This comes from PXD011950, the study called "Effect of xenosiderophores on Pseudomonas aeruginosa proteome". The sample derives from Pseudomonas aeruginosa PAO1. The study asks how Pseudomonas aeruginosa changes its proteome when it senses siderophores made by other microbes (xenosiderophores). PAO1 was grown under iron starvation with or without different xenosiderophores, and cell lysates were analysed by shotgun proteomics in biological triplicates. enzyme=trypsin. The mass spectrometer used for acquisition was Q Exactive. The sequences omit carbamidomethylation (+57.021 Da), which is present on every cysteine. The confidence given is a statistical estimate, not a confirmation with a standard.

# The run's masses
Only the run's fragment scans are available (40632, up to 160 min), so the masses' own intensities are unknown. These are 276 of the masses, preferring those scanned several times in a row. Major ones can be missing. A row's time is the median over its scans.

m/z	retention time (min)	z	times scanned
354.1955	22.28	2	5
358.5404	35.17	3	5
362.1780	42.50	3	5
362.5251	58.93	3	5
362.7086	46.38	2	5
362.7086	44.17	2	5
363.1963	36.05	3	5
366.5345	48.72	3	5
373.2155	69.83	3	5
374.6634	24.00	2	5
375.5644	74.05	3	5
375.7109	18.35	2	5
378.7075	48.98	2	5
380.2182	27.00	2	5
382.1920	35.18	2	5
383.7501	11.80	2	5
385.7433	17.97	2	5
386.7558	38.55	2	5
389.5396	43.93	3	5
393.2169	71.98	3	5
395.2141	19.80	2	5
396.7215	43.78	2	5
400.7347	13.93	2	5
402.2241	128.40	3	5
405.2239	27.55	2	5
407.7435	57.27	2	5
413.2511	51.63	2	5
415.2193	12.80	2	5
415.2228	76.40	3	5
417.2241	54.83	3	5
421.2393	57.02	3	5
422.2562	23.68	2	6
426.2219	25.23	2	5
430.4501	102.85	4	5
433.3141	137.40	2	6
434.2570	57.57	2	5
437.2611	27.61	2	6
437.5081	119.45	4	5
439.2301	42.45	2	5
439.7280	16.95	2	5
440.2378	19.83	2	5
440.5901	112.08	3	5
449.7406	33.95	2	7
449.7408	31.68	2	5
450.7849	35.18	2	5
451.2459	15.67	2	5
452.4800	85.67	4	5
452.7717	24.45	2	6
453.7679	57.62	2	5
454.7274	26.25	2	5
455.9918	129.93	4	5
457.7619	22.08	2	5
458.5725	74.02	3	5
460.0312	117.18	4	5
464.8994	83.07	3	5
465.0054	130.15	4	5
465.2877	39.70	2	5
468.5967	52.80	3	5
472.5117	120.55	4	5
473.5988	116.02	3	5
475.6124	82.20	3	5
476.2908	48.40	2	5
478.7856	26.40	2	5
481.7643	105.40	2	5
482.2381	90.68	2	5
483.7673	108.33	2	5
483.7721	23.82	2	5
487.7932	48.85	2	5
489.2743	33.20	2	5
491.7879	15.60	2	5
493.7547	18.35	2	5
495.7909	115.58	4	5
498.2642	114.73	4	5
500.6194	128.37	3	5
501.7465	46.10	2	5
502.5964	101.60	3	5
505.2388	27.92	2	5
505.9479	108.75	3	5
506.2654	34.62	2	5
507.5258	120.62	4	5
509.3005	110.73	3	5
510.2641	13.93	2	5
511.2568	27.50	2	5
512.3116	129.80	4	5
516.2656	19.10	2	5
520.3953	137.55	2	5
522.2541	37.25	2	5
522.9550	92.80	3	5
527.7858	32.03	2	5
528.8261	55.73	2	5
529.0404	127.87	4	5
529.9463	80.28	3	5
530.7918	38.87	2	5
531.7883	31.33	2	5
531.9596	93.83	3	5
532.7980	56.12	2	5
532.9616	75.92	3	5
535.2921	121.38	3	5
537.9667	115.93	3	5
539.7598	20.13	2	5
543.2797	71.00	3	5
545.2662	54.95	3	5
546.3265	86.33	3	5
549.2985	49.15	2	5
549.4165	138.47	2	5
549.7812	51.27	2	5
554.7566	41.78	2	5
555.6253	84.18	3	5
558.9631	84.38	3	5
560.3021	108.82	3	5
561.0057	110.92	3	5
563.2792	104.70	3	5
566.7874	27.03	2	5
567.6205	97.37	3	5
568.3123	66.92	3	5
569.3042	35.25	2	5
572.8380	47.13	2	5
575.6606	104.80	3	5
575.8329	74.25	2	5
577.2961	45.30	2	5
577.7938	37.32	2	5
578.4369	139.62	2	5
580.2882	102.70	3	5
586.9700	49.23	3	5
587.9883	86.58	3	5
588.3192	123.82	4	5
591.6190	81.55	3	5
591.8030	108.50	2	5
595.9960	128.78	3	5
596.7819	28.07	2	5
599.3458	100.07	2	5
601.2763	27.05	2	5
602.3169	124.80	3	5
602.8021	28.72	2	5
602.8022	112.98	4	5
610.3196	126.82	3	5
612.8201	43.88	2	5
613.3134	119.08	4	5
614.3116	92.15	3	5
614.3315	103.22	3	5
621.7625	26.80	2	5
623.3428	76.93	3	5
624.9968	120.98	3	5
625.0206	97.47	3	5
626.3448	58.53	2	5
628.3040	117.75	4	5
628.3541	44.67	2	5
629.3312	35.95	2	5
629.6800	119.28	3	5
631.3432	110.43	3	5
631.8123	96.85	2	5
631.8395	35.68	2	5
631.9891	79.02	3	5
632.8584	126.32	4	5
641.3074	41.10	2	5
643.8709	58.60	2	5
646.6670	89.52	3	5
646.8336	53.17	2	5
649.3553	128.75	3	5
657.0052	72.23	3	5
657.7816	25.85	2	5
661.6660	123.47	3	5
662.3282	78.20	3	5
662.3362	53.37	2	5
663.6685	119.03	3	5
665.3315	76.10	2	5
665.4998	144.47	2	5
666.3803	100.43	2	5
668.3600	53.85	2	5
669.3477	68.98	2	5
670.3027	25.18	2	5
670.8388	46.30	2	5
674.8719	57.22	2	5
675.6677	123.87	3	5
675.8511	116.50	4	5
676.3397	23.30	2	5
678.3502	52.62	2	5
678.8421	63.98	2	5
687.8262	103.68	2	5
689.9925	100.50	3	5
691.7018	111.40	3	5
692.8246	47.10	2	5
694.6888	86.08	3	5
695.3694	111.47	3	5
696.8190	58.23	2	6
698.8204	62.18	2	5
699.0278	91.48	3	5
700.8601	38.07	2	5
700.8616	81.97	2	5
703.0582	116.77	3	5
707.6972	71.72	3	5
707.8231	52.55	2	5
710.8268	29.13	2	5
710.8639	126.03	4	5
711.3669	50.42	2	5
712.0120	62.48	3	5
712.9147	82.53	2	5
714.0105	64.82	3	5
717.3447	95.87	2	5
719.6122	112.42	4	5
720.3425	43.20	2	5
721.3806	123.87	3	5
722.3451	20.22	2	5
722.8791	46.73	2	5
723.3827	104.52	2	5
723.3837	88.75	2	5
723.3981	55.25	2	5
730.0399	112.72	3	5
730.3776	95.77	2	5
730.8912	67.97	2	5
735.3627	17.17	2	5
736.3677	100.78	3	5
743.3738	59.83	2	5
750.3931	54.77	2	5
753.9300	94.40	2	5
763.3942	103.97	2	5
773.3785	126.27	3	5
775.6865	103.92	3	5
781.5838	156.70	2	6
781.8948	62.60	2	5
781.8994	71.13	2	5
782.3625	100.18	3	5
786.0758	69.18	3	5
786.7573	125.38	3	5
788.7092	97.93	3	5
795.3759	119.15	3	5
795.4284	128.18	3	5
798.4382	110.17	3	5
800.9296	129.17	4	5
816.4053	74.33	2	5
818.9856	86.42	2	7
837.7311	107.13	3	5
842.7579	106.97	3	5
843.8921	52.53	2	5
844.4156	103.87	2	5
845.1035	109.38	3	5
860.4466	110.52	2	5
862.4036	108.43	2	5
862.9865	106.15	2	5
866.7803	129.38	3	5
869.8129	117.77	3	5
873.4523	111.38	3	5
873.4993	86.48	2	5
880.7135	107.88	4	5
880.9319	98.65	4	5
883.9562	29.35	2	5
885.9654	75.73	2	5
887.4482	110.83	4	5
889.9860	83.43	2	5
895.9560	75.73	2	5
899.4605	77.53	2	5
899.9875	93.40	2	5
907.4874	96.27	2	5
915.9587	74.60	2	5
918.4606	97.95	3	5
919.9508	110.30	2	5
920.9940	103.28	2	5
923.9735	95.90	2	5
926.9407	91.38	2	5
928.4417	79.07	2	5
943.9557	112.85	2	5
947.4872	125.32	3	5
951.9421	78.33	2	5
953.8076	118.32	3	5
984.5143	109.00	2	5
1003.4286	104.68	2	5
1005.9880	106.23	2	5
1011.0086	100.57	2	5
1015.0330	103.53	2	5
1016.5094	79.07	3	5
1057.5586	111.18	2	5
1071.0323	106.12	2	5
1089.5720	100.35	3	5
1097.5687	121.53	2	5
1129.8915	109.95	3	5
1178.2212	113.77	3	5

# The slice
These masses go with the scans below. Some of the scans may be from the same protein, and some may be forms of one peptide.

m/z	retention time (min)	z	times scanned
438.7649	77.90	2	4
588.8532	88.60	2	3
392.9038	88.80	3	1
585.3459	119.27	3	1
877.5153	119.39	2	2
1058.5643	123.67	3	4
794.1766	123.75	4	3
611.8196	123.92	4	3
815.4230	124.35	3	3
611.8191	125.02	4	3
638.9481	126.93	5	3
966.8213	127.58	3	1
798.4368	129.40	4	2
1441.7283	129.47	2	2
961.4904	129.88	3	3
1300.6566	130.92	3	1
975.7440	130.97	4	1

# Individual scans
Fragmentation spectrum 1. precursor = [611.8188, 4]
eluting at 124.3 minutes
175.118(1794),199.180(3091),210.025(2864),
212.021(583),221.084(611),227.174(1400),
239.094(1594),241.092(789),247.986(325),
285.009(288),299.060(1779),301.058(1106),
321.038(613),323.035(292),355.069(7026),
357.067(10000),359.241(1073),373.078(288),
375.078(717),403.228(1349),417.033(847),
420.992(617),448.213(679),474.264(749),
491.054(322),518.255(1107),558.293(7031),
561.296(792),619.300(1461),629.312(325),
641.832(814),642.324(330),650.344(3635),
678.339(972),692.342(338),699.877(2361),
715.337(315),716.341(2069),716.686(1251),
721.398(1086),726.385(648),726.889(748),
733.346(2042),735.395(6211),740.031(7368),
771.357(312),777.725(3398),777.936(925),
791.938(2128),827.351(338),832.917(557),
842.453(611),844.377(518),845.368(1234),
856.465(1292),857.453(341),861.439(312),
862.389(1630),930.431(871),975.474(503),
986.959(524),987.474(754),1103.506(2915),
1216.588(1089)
Identified fragments:
ion	m/z
y1	175.118
y3	403.228
y4	518.255
y5	619.300
y6	733.346
y7	862.389
y8	975.474
b7	861.439
b11++	650.344
b12++	699.877
b13++	735.395
b14++	791.938
b15++	856.465
y6-H2O	715.337
y7-H2O	844.377
y7-NH3	845.368
y12-H2O++	678.339
b11-NH3++	641.832
b13-H2O++	726.385
b13-NH3++	726.889
Proposed peptides:
- QAYREGRPIIDVALENTDLDR | 0.99
Source protein: Fumarate hydratase class II 2 (fumC2, Q51404)

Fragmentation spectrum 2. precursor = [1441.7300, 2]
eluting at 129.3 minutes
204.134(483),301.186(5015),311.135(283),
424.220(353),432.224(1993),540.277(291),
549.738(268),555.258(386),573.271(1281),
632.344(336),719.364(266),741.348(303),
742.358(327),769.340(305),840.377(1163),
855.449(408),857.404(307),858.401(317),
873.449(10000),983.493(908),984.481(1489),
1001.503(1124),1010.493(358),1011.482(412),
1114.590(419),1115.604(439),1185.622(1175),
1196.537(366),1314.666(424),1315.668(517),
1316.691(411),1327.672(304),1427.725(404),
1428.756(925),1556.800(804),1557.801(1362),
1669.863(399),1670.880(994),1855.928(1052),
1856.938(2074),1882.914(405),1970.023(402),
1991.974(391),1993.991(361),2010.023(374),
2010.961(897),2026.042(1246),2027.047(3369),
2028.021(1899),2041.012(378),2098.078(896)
Identified fragments:
ion	m/z
y2	204.134
y3	301.186
y4	432.224
y6	632.344
y7	719.364
y9	873.449
y10	1001.503
y11	1114.590
y12	1185.622
y13	1314.666
y15	1556.800
y16	1669.863
y18	1855.928
y20	2026.042
b8	857.404
b19	2010.023
y9-H2O	855.449
y10-H2O	983.493
y10-NH3	984.481
b7-NH3	769.340
b8-NH3	840.377
b10-NH3	1010.493
b12-NH3	1196.537
b19-H2O	1991.974
internal PGSSIM	573.271
b8 iso1	858.401
y13 iso1	1315.668
y15 iso1	1557.801
y18 iso1	1856.938
Proposed peptides:
- WMNSGPLAGLGEIELEALQPGSSIMPGK | 0.99
Source protein: Fumarate hydratase class II 2 (fumC2, Q51404)

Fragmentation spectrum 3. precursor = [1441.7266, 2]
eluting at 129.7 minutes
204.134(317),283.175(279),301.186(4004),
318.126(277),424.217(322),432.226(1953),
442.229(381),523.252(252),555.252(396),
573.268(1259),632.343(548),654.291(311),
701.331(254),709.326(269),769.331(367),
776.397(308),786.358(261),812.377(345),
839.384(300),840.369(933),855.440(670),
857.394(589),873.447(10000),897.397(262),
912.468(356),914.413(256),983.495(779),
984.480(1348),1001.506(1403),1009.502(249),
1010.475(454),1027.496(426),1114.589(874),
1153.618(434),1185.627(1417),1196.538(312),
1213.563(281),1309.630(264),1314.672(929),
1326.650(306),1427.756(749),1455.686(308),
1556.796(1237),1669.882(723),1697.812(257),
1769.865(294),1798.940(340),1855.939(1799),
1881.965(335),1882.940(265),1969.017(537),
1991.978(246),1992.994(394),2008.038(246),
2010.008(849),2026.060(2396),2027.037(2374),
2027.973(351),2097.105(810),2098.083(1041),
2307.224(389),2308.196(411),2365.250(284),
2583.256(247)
The same precursor as scan 2 and at about the same time. Shared peaks include that scan's y10, y11, y12, y13, y15, y16, y18 and y20.
Identified fragments:
ion	m/z
y2	204.134
y3	301.186
y4	432.226
y6	632.343
y8	776.397
y9	873.447
y10	1001.506
y11	1114.589
y12	1185.627
y13	1314.672
y14	1427.756
y15	1556.796
y16	1669.882
y17	1798.940
y18	1855.939
y19	1969.017
y20	2026.060
y21	2097.105
y23	2307.224
b2	318.126
b7	786.358
b8	857.394
b9	914.413
b10	1027.496
b12	1213.563
b13	1326.650
b14	1455.686
b16	1697.812
b19	2010.008
y3-H2O	283.175
y9-H2O	855.440
y10-H2O	983.495
y10-NH3	984.480
y20-H2O	2008.038
b7-NH3	769.331
b8-H2O	839.384
b8-NH3	840.369
b9-NH3	897.397
b10-H2O	1009.502
b10-NH3	1010.475
b12-NH3	1196.538
b13-NH3	1309.630
b19-H2O	1991.978
internal EALQ	442.229
internal PGSSIM	573.268
b19-H2O iso1	1992.994
Proposed peptides:
- WMNSGPLAGLGEIELEALQPGSSIMPGK | 0.99
Source protein: Fumarate hydratase class II 2 (fumC2, Q51404)

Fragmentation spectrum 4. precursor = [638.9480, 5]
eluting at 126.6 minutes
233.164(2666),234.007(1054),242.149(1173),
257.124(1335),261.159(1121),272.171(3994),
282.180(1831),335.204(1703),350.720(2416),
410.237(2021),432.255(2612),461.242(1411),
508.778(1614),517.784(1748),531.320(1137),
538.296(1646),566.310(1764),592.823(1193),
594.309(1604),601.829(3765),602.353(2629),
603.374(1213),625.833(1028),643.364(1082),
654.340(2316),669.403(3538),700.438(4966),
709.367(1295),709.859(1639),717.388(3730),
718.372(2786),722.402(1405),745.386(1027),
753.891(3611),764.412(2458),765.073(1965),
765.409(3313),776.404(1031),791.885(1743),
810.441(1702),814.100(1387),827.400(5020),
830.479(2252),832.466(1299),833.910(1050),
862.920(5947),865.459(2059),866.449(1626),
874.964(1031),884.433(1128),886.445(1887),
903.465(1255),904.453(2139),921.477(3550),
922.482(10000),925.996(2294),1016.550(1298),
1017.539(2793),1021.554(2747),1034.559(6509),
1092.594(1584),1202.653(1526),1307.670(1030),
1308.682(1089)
Identified fragments:
ion	m/z
y2	272.171
y5	594.309
y7	764.412
y8	865.459
y9	922.482
y10	1021.554
y11	1092.594
y13++	625.833
y14	1307.670
y14++	654.340
y15++	718.372
y16++	753.891
y17++	810.441
b3	257.124
b9	921.477
b9++	461.242
b10	1034.559
b10++	517.784
b11++	566.310
b12	1202.653
b12++	601.829
b14++	722.402
y15-H2O++	709.367
y15-NH3++	709.859
b9-H2O	903.465
b9-NH3	904.453
b10-H2O	1016.550
b10-NH3	1017.539
b10-H2O++	508.778
b12-H2O++	592.823
internal LQ	242.149
internal LPA	282.180
internal PALQ	410.237
internal PALQQ	538.296
y14 iso1	1308.682
Proposed peptides:
- QAGVHIESVLPALQQLAQGGTAVGTGINAHPR | 0.99
Source protein: Fumarate hydratase class II 2 (fumC2, Q51404)

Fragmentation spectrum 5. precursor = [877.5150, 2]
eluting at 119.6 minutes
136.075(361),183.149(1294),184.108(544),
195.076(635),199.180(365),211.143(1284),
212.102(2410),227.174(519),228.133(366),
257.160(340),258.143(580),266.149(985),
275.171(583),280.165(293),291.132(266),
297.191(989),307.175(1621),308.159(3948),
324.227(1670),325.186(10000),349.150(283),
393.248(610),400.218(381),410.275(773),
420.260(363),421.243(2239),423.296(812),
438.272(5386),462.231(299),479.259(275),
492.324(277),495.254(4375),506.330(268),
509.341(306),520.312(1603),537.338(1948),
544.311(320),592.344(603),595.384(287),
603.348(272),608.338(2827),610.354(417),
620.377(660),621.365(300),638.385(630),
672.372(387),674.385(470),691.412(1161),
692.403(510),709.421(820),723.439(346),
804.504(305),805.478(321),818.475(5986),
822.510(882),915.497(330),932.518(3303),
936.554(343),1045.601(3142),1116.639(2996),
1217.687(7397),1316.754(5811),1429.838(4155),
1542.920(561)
Identified fragments:
ion	m/z
y2	275.171
y4	495.254
y5	608.338
y7	818.475
y8	932.518
y9	1045.601
y10	1116.639
y11	1217.687
y12	1316.754
y13	1429.838
y14	1542.920
b2	212.102
b3	325.186
b4	438.272
b5	537.338
b6	638.385
b7	709.421
b8	822.510
b9	936.554
y2-H2O	257.160
y2-NH3	258.143
y8-NH3	915.497
b2-NH3	195.076
b3-H2O	307.175
b3-NH3	308.159
b4-H2O	420.260
b4-NH3	421.243
b5-NH3	520.312
b6-H2O	620.377
b6-NH3	621.365
b7-H2O	691.412
b8-NH3	805.478
a2	184.108
a3	297.191
a4	410.275
a5	509.341
internal PI-CO	183.149
internal IL-CO	199.180
internal PI	211.143
internal IL	227.174
internal LN	228.133
internal PIL	324.227
internal GYQ	349.150
internal TALN	400.218
internal PILV	423.296
internal IGYQ	462.231
internal PIIGY	544.311
internal PILVTA	595.384
internal PIIGYQ	672.372
Imm-Y	136.075
Proposed peptides:
- NPILVTALNPIIGYQK | 0.99
Source protein: Fumarate hydratase class II 2 (fumC2, Q51404)

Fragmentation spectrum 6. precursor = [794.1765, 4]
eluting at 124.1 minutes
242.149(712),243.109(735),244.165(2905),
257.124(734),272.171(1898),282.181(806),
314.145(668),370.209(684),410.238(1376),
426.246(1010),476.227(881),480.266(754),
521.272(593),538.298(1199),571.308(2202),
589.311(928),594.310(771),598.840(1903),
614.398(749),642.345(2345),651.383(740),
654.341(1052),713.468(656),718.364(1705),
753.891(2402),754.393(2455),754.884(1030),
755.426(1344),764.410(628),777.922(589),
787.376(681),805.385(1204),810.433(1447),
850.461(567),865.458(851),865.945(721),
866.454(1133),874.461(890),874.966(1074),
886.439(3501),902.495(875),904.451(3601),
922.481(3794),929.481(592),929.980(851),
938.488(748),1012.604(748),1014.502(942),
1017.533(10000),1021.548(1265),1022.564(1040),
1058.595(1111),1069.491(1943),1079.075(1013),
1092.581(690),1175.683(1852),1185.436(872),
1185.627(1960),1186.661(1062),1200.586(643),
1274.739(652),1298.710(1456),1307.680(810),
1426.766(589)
Relative to scan 4, this peptide measures about 17.03 Da lighter. Recurring here: scan 4's y8, y9, y10, y11, y14, y14++, y16++ and y17++. Shifted by that mass: scan 4's b9 to 904.451, b10 to 1017.533, b12 to 1185.627.
Identified fragments:
ion	m/z
y2	272.171
y4	480.266
y5	594.310
y7	764.410
y8	865.458
y9	922.481
y10	1021.548
y11	1092.581
y14	1307.680
y14++	654.341
y16++	753.891
y17++	810.433
y18++	874.461
y19++	938.488
y22++	1079.075
b5	476.227
b6	589.311
b8	805.385
b9	904.451
b10	1017.533
b12	1185.627
b13	1298.710
b14	1426.766
b15++	777.922
y18-NH3++	865.945
y19-H2O++	929.481
y19-NH3++	929.980
b8-H2O	787.376
b9-H2O	886.439
internal LQ	242.149
internal QGG	243.109
internal QQ	257.124
internal LPA	282.181
internal AQGG	314.145
internal LQQ	370.209
internal PALQ	410.238
internal PALQQ	538.298
internal PALQQL	651.383
y16++ iso1	754.393
y18-NH3++ iso1	866.454
y18++ iso1	874.966
Proposed peptides:
- [-17.0265]-QAGVHIESVLPALQQLAQGGTAVGTGINAHPR | 0.99
Source protein: Fumarate hydratase class II 2 (fumC2, Q51404)

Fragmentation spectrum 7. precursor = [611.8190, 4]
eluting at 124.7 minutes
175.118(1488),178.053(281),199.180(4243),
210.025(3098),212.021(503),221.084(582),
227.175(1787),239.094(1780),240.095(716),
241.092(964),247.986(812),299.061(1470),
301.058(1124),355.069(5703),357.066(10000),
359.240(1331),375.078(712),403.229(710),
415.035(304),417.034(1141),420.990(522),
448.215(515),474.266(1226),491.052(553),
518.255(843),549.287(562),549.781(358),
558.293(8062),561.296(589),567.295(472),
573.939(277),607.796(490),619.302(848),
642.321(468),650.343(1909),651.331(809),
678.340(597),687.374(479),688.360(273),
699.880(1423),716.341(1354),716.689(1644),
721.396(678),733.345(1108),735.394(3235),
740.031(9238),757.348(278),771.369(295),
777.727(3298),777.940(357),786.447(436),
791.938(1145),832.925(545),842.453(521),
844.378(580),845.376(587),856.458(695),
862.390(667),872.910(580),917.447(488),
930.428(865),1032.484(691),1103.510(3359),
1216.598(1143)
The same precursor as scan 1 and at about the same time. The peaks in common include scan 1's b14++, b15++, y1, y3, y4, y5, y6 and y7.
Identified fragments:
ion	m/z
y1	175.118
y3	403.229
y4	518.255
y5	619.302
y6	733.345
y7	862.390
b11++	650.343
b12++	699.880
b13++	735.394
b14++	791.938
b15++	856.458
y7-H2O	844.378
y12-H2O++	678.340
y7-H2O iso1	845.376
Proposed peptides:
- QAYREGRPIIDVALENTDLDR | 0.90
Source protein: Fumarate hydratase class II 2 (fumC2, Q51404)

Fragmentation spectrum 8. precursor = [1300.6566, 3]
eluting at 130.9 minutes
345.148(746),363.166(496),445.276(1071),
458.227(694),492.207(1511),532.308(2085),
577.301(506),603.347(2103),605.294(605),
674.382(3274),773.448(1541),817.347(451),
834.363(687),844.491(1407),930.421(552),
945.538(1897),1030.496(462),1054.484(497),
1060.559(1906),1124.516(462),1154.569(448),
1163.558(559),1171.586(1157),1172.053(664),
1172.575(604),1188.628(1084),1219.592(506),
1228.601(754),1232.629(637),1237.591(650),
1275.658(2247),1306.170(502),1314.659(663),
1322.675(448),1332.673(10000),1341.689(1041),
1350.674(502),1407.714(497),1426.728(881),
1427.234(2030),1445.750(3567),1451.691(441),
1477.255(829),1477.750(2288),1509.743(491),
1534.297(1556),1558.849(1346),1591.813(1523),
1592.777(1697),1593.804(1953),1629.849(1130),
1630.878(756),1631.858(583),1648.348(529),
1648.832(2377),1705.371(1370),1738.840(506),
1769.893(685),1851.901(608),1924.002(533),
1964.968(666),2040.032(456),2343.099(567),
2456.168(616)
Identified fragments:
ion	m/z
y4	445.276
y5	532.308
y6	603.347
y7	674.382
y8	773.448
y9	844.491
y10	945.538
y11	1060.559
y12	1188.628
y13	1275.658
y14	1332.673
y15	1445.750
y16	1558.849
y17	1629.849
y19	1924.002
y23++	1154.569
y24++	1232.629
y25++	1306.170
y26++	1341.689
y28++	1426.728
y29++	1477.255
y32++	1648.348
b3	363.166
b4	492.207
b5	605.294
b7	834.363
b14	1592.777
y12-NH3	1171.586
y14-H2O	1314.659
b7-NH3	817.347
b8-NH3	930.421
b9-H2O	1030.496
b22-NH3++	1219.592
a5	577.301
internal SQEL	458.227
y28++ iso1	1427.234
y29++ iso1	1477.750
Proposed peptides:
- FSQELNDLTGLAFRPGDDFFALIGSQDTAVAASGQLK | 0.99
Source protein: Fumarate hydratase class II 2 (fumC2, Q51404)

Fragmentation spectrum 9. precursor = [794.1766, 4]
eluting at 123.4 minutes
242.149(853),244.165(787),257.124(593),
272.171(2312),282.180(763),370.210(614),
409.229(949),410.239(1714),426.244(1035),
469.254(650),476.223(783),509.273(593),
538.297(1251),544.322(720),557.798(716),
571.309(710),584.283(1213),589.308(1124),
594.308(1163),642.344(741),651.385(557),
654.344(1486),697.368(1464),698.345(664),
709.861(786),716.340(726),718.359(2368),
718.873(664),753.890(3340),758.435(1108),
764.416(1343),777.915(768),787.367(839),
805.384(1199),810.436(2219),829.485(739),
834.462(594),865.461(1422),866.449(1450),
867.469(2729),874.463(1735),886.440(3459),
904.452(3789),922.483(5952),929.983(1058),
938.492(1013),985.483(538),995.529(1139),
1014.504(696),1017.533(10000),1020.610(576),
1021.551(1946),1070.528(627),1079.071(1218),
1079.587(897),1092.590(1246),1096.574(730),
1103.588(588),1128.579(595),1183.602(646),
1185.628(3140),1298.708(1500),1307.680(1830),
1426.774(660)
Same precursor as scan 6. Shared peaks include scan 6's y11, y14, y14++, y16++, y17++, y18++, y19++ and y22++.
Identified fragments:
ion	m/z
y2	272.171
y3	409.229
y5	594.308
y7	764.416
y8	865.461
y9	922.483
y10	1021.551
y11	1092.590
y14	1307.680
y14++	654.344
y16++	753.890
y17++	810.436
y18++	874.463
y19++	938.492
y22++	1079.071
b5	476.223
b6	589.308
b7	718.359
b8	805.384
b9	904.452
b10	1017.533
b10++	509.273
b11++	557.798
b12	1185.628
b13	1298.708
b14	1426.774
b15++	777.915
b16++	834.462
y15-NH3++	709.861
y19-NH3++	929.983
b8-H2O	787.367
b9-H2O	886.440
b11-H2O	1096.574
internal LQ	242.149
internal QQ	257.124
internal LPA	282.180
internal LQQ	370.210
internal PALQ	410.239
internal PALQQ	538.297
internal PALQQL	651.385
Proposed peptides:
- [-17.0265]-QAGVHIESVLPALQQLAQGGTAVGTGINAHPR | 0.99
Source protein: Fumarate hydratase class II 2 (fumC2, Q51404)
Probable second peptide in the scan: LVGSEETPAEDASTQGLIDFFR/3 at m/z 794.72, with y3 469.254, y4 584.283, y5 697.368, b7 716.340, y7 867.469, y8 995.529, y10 1183.602

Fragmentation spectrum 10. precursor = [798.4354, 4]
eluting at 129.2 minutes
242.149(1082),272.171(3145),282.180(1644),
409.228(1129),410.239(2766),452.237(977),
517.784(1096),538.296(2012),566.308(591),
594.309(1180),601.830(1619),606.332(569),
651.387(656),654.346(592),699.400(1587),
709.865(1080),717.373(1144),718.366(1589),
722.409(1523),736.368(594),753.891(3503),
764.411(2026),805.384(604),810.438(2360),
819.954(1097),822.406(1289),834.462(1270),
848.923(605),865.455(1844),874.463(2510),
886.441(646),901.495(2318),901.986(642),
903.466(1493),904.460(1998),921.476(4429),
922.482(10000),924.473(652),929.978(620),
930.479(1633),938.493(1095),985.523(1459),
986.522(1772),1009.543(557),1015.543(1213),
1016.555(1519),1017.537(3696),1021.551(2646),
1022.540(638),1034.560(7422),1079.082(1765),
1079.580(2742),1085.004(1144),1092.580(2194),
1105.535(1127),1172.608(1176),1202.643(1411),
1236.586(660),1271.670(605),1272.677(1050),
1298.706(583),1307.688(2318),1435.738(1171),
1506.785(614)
The same neutral mass as scan 4, in a different charge state, but 3 min later. Shared peaks include that scan's y9, y10, y11, y14, y14++, y15++, y16++ and y17++.
Identified fragments:
ion	m/z
y2	272.171
y3	409.228
y5	594.309
y7	764.411
y8	865.455
y9	922.482
y10	1021.551
y11	1092.580
y14	1307.688
y14++	654.346
y15	1435.738
y15++	718.366
y16	1506.785
y16++	753.891
y17++	810.438
y18++	874.463
y19++	938.493
y22++	1079.082
b6	606.332
b8	822.406
b9	921.476
b10	1034.560
b10++	517.784
b11++	566.308
b12	1202.643
b12++	601.830
b14++	722.409
y11-NH3++	538.296
y15-NH3++	709.865
y19-NH3++	929.978
y20-NH3++	986.522
b7-H2O	717.373
b8-NH3	805.384
b9-H2O	903.466
b9-NH3	904.460
b9-H2O++	452.237
b10-H2O	1016.555
b10-NH3	1017.537
b13-NH3	1298.706
b16-NH3++	834.462
internal LQ	242.149
internal LPA	282.180
internal PALQ	410.239
y22++ iso1	1079.580
Proposed peptides:
- QAGVHIESVLPALQQLAQGGTAVGTGINAHPR | 0.99
Source protein: Fumarate hydratase class II 2 (fumC2, Q51404)

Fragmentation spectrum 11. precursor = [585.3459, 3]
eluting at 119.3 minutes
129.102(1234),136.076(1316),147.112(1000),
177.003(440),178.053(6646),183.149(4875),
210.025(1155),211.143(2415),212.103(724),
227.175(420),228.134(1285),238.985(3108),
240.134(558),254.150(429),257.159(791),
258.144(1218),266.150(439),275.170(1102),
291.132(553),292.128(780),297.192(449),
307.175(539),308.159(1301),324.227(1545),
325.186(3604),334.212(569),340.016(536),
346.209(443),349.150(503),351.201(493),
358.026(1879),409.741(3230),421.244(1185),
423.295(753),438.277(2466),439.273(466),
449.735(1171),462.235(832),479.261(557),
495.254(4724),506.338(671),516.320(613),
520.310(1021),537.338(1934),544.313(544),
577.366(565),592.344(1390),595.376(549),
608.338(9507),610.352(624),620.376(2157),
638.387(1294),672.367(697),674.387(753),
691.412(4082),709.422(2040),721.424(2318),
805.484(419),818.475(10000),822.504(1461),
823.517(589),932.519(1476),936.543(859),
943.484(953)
Same neutral mass as scan 5, in a different charge state and at about the same time. Shared peaks include that scan's b7, b8, b9, y2, y4, y5, y7 and y8.
Identified fragments:
ion	m/z
y1	147.112
y2	275.170
y4	495.254
y5	608.338
y6	721.424
y7	818.475
y7++	409.741
y8	932.519
b2	212.103
b3	325.186
b5	537.338
b6	638.387
b7	709.422
b8	822.504
b9	936.543
y1-H2O	129.102
y2-H2O	257.159
y2-NH3	258.144
b3-H2O	307.175
b3-NH3	308.159
b4-NH3	421.244
b5-NH3	520.310
b6-H2O	620.376
b7-H2O	691.412
b8-NH3	805.484
a3	297.192
internal PI-CO	183.149
internal PI	211.143
internal IL	227.175
internal LN	228.134
internal YQ	292.128
internal PIL	324.227
internal GYQ	349.150
internal PILV	423.295
internal IGYQ	462.235
internal PIIGY	544.313
internal PILVTA	595.376
internal PIIGYQ	672.367
Imm-Y	136.076
Proposed peptides:
- NPILVTALNPIIGYQK | 0.99
Source protein: Fumarate hydratase class II 2 (fumC2, Q51404)

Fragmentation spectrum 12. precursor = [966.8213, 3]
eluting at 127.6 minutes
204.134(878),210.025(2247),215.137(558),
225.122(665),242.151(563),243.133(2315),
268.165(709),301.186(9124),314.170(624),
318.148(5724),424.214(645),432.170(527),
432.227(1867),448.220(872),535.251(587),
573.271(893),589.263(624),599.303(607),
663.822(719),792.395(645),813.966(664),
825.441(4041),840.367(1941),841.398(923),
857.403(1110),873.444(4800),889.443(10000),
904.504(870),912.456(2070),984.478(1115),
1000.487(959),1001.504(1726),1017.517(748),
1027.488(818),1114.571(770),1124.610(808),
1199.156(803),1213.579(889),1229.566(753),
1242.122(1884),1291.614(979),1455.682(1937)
Against scan 2, the neutral mass is about 16.00 Da heavier. Shared peaks include scan 2's b8, y2 and y3. Shifted by that mass: scan 2's y4 to 448.220, y9 to 889.443, y10 to 1017.517.
Identified fragments:
ion	m/z
y2	204.134
y3	301.186
y4	448.220
y8	792.395
y9	889.443
y10	1017.517
b3	432.170
b8	857.403
b10	1027.488
b12	1213.579
b14	1455.682
y9-CH4SO	825.441
y10-NH3	1000.487
b8-NH3	840.367
internal EI-CO	215.137
internal EI-H2O	225.122
internal LQ	242.151
internal EI	243.133
internal GPL	268.165
internal LEA	314.170
internal PGSSIM[+15.9949]	589.263
Proposed peptides:
- WMNSGPLAGLGEIELEALQPGSSIM[+15.9949]PGK | 0.80
- WMNSGPLAGLGEIELEALQP[+15.9949]GSSIMPGK | 0.05
The doubt is over which residue is modified.
Source protein: Fumarate hydratase class II 2 (fumC2, Q51404)

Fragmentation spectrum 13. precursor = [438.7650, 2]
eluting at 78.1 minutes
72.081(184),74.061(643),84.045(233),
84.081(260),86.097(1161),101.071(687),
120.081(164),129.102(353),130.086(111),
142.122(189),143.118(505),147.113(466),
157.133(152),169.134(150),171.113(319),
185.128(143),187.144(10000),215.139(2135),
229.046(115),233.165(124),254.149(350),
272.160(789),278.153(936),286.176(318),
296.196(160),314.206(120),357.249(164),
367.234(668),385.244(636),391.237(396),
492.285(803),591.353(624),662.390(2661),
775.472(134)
Identified fragments:
ion	m/z
y1	147.113
y2	278.153
y3	391.237
y4	492.285
y5	591.353
y6	662.390
y7	775.472
b2	215.139
b3	286.176
b4	385.244
y1-H2O	129.102
y1-NH3	130.086
b4-H2O	367.234
a1	74.061
a2	187.144
a4	357.249
internal AV-CO	143.118
internal LA-CO	157.133
internal AV	171.113
internal LA	185.128
internal AVT-H2O	254.149
internal AVT	272.160
internal VTL-H2O	296.196
internal VTL	314.206
Imm-V	72.081
Imm-K-NH3	84.081
Imm-L/I	86.097
Proposed peptides:
- TLAVTLMK | 0.99
Source protein: Fumarate hydratase class II 2 (fumC2, Q51404)

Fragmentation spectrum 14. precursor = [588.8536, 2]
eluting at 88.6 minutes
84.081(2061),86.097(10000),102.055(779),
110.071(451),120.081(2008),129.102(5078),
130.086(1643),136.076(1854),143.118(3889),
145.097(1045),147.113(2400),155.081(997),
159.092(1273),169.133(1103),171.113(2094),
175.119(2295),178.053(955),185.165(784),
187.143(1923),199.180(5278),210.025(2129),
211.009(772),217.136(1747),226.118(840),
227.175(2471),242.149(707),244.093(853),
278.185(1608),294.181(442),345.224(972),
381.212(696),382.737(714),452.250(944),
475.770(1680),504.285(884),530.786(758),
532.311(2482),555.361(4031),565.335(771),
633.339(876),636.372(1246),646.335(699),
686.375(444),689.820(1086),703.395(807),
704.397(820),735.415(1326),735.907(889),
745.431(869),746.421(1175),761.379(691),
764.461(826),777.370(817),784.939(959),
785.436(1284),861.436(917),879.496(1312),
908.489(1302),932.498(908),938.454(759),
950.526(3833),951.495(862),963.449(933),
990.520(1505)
Identified fragments:
ion	m/z
y1	147.113
y2	294.181
y3	381.212
y4	452.250
y5	565.335
y6	636.372
y7	764.461
y7++	382.737
y8	879.496
y9	950.526
y9++	475.770
y10++	532.311
b2	227.175
y1-H2O	129.102
y1-NH3	130.086
a2	199.180
Imm-K-NH3	84.081
Imm-L/I	86.097
Imm-F	120.081
Proposed peptides:
- LLADKAIASFK | 0.99
Source protein: Fumarate hydratase class II 2 (fumC2, Q51404)

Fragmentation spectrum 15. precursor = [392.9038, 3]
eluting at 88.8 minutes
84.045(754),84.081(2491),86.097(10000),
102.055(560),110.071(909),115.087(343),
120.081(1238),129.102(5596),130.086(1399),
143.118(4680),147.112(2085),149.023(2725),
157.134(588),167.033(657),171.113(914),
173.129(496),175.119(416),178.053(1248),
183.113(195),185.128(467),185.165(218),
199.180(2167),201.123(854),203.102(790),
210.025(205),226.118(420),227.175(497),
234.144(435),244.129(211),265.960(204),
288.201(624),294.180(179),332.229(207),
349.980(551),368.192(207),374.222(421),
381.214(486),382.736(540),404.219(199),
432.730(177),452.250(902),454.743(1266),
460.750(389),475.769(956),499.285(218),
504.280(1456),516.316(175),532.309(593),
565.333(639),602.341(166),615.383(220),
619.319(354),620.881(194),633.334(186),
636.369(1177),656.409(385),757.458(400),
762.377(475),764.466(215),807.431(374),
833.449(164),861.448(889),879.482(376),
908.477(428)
The same neutral mass as scan 14, at another charge and at about the same time. The peaks in common include scan 14's y4, y5, y6, y7, y7++, y8, y9++ and y10++.
Identified fragments:
ion	m/z
y1	147.112
y2	294.180
y3	381.214
y4	452.250
y5	565.333
y6	636.369
y7	764.466
y7++	382.736
y8	879.482
y9++	475.769
y10++	532.309
b2	227.175
y1-H2O	129.102
y1-NH3	130.086
y7-NH3++	374.222
a2	199.180
Imm-K-NH3	84.081
Imm-L/I	86.097
Imm-F	120.081
Proposed peptides:
- LLADKAIASFK | 0.99
Source protein: Fumarate hydratase class II 2 (fumC2, Q51404)

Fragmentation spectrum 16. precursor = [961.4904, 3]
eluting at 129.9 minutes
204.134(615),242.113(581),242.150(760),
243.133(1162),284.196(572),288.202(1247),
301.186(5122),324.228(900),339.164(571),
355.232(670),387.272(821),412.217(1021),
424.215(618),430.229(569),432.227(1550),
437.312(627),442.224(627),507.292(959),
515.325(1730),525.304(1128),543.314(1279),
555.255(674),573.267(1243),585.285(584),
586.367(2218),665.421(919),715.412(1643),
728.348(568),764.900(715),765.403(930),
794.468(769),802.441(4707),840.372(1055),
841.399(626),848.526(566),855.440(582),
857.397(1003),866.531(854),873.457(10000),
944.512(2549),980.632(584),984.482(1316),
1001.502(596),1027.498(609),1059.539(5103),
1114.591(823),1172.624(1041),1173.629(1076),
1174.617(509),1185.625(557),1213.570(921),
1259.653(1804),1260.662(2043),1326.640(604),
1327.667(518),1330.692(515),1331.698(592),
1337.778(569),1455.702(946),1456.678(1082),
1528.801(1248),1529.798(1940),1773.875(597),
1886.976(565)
The same neutral mass as scan 2, in a different charge state. The peaks in common include that scan's b8, y2, y3, y4, y9, y10, y11 and y12.
Identified fragments:
ion	m/z
y2	204.134
y3	301.186
y4	432.227
y9	873.457
y10	1001.502
y11	1114.591
y12	1185.625
b8	857.397
b10	1027.498
b12	1213.570
b13	1326.640
b14	1455.702
y9-H2O	855.440
y10-NH3	984.482
y24-H2O++	1173.629
b8-NH3	840.372
internal SGP	242.113
internal LAG	242.150
internal LAGL	355.232
internal PGSSIM	573.267
Proposed peptides:
- WMNSGPLAGLGEIELEALQPGSSIMPGK | 0.90
Source protein: Fumarate hydratase class II 2 (fumC2, Q51404)

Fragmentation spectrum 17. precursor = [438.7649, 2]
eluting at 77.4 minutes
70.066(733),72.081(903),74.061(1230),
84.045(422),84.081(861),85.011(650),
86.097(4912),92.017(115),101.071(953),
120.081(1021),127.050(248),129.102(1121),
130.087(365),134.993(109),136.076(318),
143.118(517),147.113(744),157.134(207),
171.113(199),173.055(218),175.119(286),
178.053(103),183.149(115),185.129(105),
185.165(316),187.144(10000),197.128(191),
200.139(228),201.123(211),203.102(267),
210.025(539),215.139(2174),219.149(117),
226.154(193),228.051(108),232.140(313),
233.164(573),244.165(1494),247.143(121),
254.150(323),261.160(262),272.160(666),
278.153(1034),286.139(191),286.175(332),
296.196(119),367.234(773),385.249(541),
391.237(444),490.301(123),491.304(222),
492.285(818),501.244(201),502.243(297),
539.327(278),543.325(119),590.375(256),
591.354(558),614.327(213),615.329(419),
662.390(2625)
The same precursor as scan 13. Shared peaks include that scan's b3, b4, y1, y2, y3, y4, y5 and y6.
Identified fragments:
ion	m/z
y1	147.113
y2	278.153
y3	391.237
y4	492.285
y5	591.354
y6	662.390
b2	215.139
b3	286.175
b4	385.249
y1-H2O	129.102
y1-NH3	130.087
b2-H2O	197.128
b4-H2O	367.234
a1	74.061
a2	187.144
internal AV-CO	143.118
internal LA-CO	157.134
internal AV	171.113
internal LA	185.129
internal VT	201.123
internal AVT-H2O	254.150
internal AVT	272.160
Imm-V	72.081
Imm-K-NH3	84.081
Imm-L/I	86.097
Proposed peptides:
- TLAVTLMK | 0.99
Source protein: Fumarate hydratase class II 2 (fumC2, Q51404)

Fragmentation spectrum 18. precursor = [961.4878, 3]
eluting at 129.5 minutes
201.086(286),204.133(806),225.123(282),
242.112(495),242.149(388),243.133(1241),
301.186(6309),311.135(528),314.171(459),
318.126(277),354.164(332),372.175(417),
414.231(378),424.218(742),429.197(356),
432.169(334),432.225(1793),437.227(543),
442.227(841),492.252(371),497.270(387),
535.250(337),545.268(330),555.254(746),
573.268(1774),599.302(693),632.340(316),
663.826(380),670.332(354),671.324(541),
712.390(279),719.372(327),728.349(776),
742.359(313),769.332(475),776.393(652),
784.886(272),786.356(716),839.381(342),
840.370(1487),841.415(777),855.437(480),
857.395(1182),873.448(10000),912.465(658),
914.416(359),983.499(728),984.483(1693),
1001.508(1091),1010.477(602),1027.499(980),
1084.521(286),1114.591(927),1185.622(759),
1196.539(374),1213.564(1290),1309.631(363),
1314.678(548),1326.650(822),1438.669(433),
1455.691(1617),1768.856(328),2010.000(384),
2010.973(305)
Same neutral mass as scan 3, at another charge and at about the same time. The peaks in common include that scan's y4, y6, y8, y9, y10, y11, y12 and y13.
Identified fragments:
ion	m/z
y2	204.133
y3	301.186
y4	432.225
y6	632.340
y7	719.372
y8	776.393
y9	873.448
y9++	437.227
y10	1001.508
y11	1114.591
y12	1185.622
y13	1314.678
b2	318.126
b3	432.169
b7	786.356
b8	857.395
b9	914.416
b10	1027.499
b11	1084.521
b12	1213.564
b13	1326.650
b14	1455.691
b17	1768.856
b19	2010.000
y9-H2O	855.437
y10-H2O	983.499
y10-NH3	984.483
y10-H2O++	492.252
b7-NH3	769.332
b8-H2O	839.381
b8-NH3	840.370
b10-NH3	1010.477
b12-NH3	1196.539
b13-NH3	1309.631
b14-NH3	1438.669
internal EA	201.086
internal EI-H2O	225.123
internal SGP	242.112
internal LQ	242.149
internal EI	243.133
internal LEA	314.171
internal EIE-H2O	354.164
internal EIE	372.175
internal GEIE	429.197
internal EALQ	442.227
internal PGSSIM	573.268
Proposed peptides:
- WMNSGPLAGLGEIELEALQPGSSIMPGK | 0.99
Source protein: Fumarate hydratase class II 2 (fumC2, Q51404)

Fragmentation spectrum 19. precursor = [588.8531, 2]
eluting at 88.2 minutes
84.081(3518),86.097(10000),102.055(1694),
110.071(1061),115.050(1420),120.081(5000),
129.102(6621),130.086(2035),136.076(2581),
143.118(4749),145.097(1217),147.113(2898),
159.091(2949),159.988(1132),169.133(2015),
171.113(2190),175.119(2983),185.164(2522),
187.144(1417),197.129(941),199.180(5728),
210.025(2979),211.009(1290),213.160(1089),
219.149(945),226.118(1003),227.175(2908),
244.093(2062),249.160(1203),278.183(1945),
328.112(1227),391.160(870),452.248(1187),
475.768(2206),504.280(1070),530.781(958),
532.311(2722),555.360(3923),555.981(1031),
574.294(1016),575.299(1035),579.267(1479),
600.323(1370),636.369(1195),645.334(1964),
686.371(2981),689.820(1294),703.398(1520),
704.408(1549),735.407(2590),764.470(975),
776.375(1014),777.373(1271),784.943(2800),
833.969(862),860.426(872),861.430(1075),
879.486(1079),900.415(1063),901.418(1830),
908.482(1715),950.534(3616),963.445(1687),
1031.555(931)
Same precursor as scan 14 and at about the same time. Recurring here: that scan's y1, y4, y6, y7, y8, y9, y9++ and y10++.
Identified fragments:
ion	m/z
y1	147.113
y4	452.248
y6	636.369
y7	764.470
y8	879.486
y9	950.534
y9++	475.768
y10++	532.311
b2	227.175
y1-H2O	129.102
y1-NH3	130.086
a2	199.180
Imm-K-NH3	84.081
Imm-L/I	86.097
Imm-F	120.081
Proposed peptides:
- LLADKAIASFK | 0.99
Source protein: Fumarate hydratase class II 2 (fumC2, Q51404)

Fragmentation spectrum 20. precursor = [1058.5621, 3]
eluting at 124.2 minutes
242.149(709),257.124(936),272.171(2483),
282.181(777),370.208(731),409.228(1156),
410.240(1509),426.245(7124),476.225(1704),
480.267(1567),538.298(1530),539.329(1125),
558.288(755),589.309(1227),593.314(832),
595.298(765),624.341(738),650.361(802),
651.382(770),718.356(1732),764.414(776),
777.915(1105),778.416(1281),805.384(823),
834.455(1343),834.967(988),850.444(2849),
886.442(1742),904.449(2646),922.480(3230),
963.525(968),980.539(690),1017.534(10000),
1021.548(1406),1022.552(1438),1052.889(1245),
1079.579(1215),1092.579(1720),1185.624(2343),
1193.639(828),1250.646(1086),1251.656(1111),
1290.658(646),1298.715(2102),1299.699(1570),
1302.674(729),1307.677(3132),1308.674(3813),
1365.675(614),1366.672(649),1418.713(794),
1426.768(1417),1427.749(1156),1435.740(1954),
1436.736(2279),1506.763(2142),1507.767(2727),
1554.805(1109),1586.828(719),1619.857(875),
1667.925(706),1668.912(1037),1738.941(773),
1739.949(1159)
The same neutral mass as scan 6, in a different charge state and at about the same time. Recurring here: scan 6's b15++, y2, y4, y7, y9, y10, y11 and y14.
Identified fragments:
ion	m/z
y2	272.171
y3	409.228
y4	480.267
y7	764.414
y9	922.480
y10	1021.548
y11	1092.579
y12	1193.639
y13	1250.646
y14	1307.677
y15	1435.740
y16	1506.763
y17	1619.857
b5	476.225
b6	589.309
b7	718.356
b8	805.384
b9	904.449
b10	1017.534
b12	1185.624
b12++	593.314
b13	1298.715
b14	1426.768
b15	1554.805
b15++	777.915
b16	1667.925
b16++	834.455
b17	1738.941
y14-NH3	1290.658
y15-NH3	1418.713
b9-H2O	886.442
precursor-NH3+++	1052.889
internal LQ	242.149
internal QQ	257.124
internal LPA	282.181
internal LQQ	370.208
internal PALQ	410.240
internal PALQQ	538.298
internal PALQQL	651.382
b15++ iso1	778.416
y10 iso1	1022.552
y13 iso1	1251.656
y14 iso1	1308.674
y15 iso1	1436.736
y16 iso1	1507.767
b17 iso1	1739.949
Proposed peptides:
- [-17.0265]-QAGVHIESVLPALQQLAQGGTAVGTGINAHPR | 0.99
Source protein: Fumarate hydratase class II 2 (fumC2, Q51404)

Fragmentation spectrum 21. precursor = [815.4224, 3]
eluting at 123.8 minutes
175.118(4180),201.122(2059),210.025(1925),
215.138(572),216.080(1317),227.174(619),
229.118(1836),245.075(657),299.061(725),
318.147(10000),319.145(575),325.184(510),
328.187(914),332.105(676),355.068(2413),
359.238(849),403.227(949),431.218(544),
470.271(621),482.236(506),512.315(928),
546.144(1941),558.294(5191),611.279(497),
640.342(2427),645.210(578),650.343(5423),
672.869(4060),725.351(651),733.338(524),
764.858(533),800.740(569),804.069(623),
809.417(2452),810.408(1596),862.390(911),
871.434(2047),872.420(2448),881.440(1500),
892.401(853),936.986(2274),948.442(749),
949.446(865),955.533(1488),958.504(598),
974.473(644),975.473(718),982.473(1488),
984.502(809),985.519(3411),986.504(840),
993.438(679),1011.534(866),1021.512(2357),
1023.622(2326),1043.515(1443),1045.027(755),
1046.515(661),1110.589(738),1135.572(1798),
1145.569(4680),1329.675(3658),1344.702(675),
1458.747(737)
Same neutral mass as scan 1, at another charge and at about the same time. The peaks in common include scan 1's b11++, y1, y3, y6, y7 and y8.
Identified fragments:
ion	m/z
y1	175.118
y3	403.227
y6	733.338
y7	862.390
y8	975.473
y9	1046.515
y10	1145.569
b7++	431.218
b11++	650.343
b18++	1021.512
b20++	1135.572
precursor-H2O+++	809.417
internal IDV	328.187
Proposed peptides:
- QAYREGRPIIDVALENTDLDR | 0.90
Source protein: Fumarate hydratase class II 2 (fumC2, Q51404)

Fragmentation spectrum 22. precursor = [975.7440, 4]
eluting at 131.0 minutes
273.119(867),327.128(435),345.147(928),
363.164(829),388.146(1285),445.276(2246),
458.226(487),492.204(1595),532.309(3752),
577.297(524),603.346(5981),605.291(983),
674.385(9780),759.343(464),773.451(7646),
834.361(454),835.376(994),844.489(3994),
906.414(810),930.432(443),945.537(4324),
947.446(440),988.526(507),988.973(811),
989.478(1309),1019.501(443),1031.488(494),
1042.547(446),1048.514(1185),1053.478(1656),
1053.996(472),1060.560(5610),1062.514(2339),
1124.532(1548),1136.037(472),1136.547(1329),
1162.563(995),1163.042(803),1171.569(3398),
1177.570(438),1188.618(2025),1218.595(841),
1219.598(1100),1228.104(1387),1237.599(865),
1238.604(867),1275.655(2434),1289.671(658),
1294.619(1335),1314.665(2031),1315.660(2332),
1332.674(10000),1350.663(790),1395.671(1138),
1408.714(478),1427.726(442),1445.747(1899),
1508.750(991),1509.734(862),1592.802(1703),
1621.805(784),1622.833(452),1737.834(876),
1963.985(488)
Same neutral mass as scan 8, at another charge and at about the same time. The peaks in common include scan 8's y8, y9, y10, y11, y12, y13, y14 and y15.
Identified fragments:
ion	m/z
y4	445.276
y5	532.309
y6	603.346
y7	674.385
y8	773.451
y9	844.489
y10	945.537
y11	1060.560
y12	1188.618
y13	1275.655
y14	1332.674
y15	1445.747
b3	363.164
b4	492.204
b5	605.291
b7	834.361
b8	947.446
b11	1218.595
b14	1592.802
b18++	988.973
b19++	1062.514
b20++	1136.037
b21++	1171.569
b22++	1228.104
y11-H2O	1042.547
y14-H2O	1314.665
y14-NH3	1315.660
b19-NH3++	1053.996
b21-H2O++	1162.563
b21-NH3++	1163.042
b22-NH3++	1219.598
a5	577.297
internal GSQ	273.119
internal GSQD	388.146
internal SQEL	458.226
b18++ iso1	989.478
Proposed peptides:
- FSQELNDLTGLAFRPGDDFFALIGSQDTAVAASGQLK | 0.99
Source protein: Fumarate hydratase class II 2 (fumC2, Q51404)

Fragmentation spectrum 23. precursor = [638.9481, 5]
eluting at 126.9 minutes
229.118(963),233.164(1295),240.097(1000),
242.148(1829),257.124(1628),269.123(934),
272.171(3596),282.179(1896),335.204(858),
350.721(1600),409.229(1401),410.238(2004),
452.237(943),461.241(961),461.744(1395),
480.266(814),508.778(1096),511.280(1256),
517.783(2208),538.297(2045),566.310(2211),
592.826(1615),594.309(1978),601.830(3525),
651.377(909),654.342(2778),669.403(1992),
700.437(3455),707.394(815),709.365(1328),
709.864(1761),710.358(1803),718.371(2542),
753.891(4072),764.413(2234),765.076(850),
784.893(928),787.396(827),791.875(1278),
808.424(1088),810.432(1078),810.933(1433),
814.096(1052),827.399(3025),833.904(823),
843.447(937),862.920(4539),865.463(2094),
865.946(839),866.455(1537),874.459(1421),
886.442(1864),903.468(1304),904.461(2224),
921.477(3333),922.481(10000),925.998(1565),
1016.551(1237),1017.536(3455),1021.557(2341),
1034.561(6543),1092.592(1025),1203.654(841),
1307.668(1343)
Same precursor as scan 4 and at about the same time. Recurring here: scan 4's y9, y10, y11, y14, y14++, y15++, y16++ and y17++.
Identified fragments:
ion	m/z
y2	272.171
y3	409.229
y4	480.266
y5	594.309
y6	707.394
y7	764.413
y8	865.463
y9	922.481
y9++	461.744
y10	1021.557
y10++	511.280
y11	1092.592
y14	1307.668
y14++	654.342
y15++	718.371
y16++	753.891
y17++	810.432
y18++	874.459
b3	257.124
b9	921.477
b9++	461.241
b10	1034.561
b10++	517.783
b11++	566.310
b12++	601.830
y15-H2O++	709.365
y15-NH3++	709.864
y18-NH3++	865.946
b3-NH3	240.097
b9-H2O	903.468
b9-H2O++	452.237
b10-H2O	1016.551
b10-NH3	1017.536
b10-H2O++	508.778
b12-H2O++	592.826
internal LQ	242.148
internal LPA	282.179
internal PALQ	410.238
internal PALQQ	538.297
internal PALQQL	651.377
y17++ iso1	810.933
y18-NH3++ iso1	866.455
Proposed peptides:
- QAGVHIESVLPALQQLAQGGTAVGTGINAHPR | 0.99
Source protein: Fumarate hydratase class II 2 (fumC2, Q51404)

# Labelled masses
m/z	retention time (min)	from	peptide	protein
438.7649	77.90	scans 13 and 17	TLAVTLMK	fumC2
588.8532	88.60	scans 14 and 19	LLADKAIASFK	fumC2
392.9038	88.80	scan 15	LLADKAIASFK	fumC2
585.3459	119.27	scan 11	NPILVTALNPIIGYQK	fumC2
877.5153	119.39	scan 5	NPILVTALNPIIGYQK	fumC2
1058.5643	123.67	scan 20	[-17.0265]-QAGVHIESVLPALQQLAQGGTAVGTGINAHPR	fumC2
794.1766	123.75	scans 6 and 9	[-17.0265]-QAGVHIESVLPALQQLAQGGTAVGTGINAHPR	fumC2
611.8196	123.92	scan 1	QAYREGRPIIDVALENTDLDR	fumC2
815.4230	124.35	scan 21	QAYREGRPIIDVALENTDLDR	fumC2
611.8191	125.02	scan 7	QAYREGRPIIDVALENTDLDR	fumC2
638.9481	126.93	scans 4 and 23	QAGVHIESVLPALQQLAQGGTAVGTGINAHPR	fumC2
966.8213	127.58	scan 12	WMNSGPLAGLGEIELEALQPGSSIM[+15.9949]PGK (site uncertain)	fumC2
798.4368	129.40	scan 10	QAGVHIESVLPALQQLAQGGTAVGTGINAHPR	fumC2
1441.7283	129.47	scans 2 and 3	WMNSGPLAGLGEIELEALQPGSSIMPGK	fumC2
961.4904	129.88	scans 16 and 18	WMNSGPLAGLGEIELEALQPGSSIMPGK	fumC2
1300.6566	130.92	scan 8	FSQELNDLTGLAFRPGDDFFALIGSQDTAVAASGQLK	fumC2
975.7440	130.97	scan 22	FSQELNDLTGLAFRPGDDFFALIGSQDTAVAASGQLK	fumC2

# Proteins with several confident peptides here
- Scans 1, 2, 3, 4, 5, 6, 7, 8, 9, 10, 11, 12, 13, 14, 15, 16, 17, 18, 19, 20, 21, 22 and 23: 7 peptides of Fumarate hydratase class II 2 (fumC2, Q51404). These scans cover residues 204-235, 240-284, 291-318, 376-386, 399-414 and 421-441 of its 458 residues.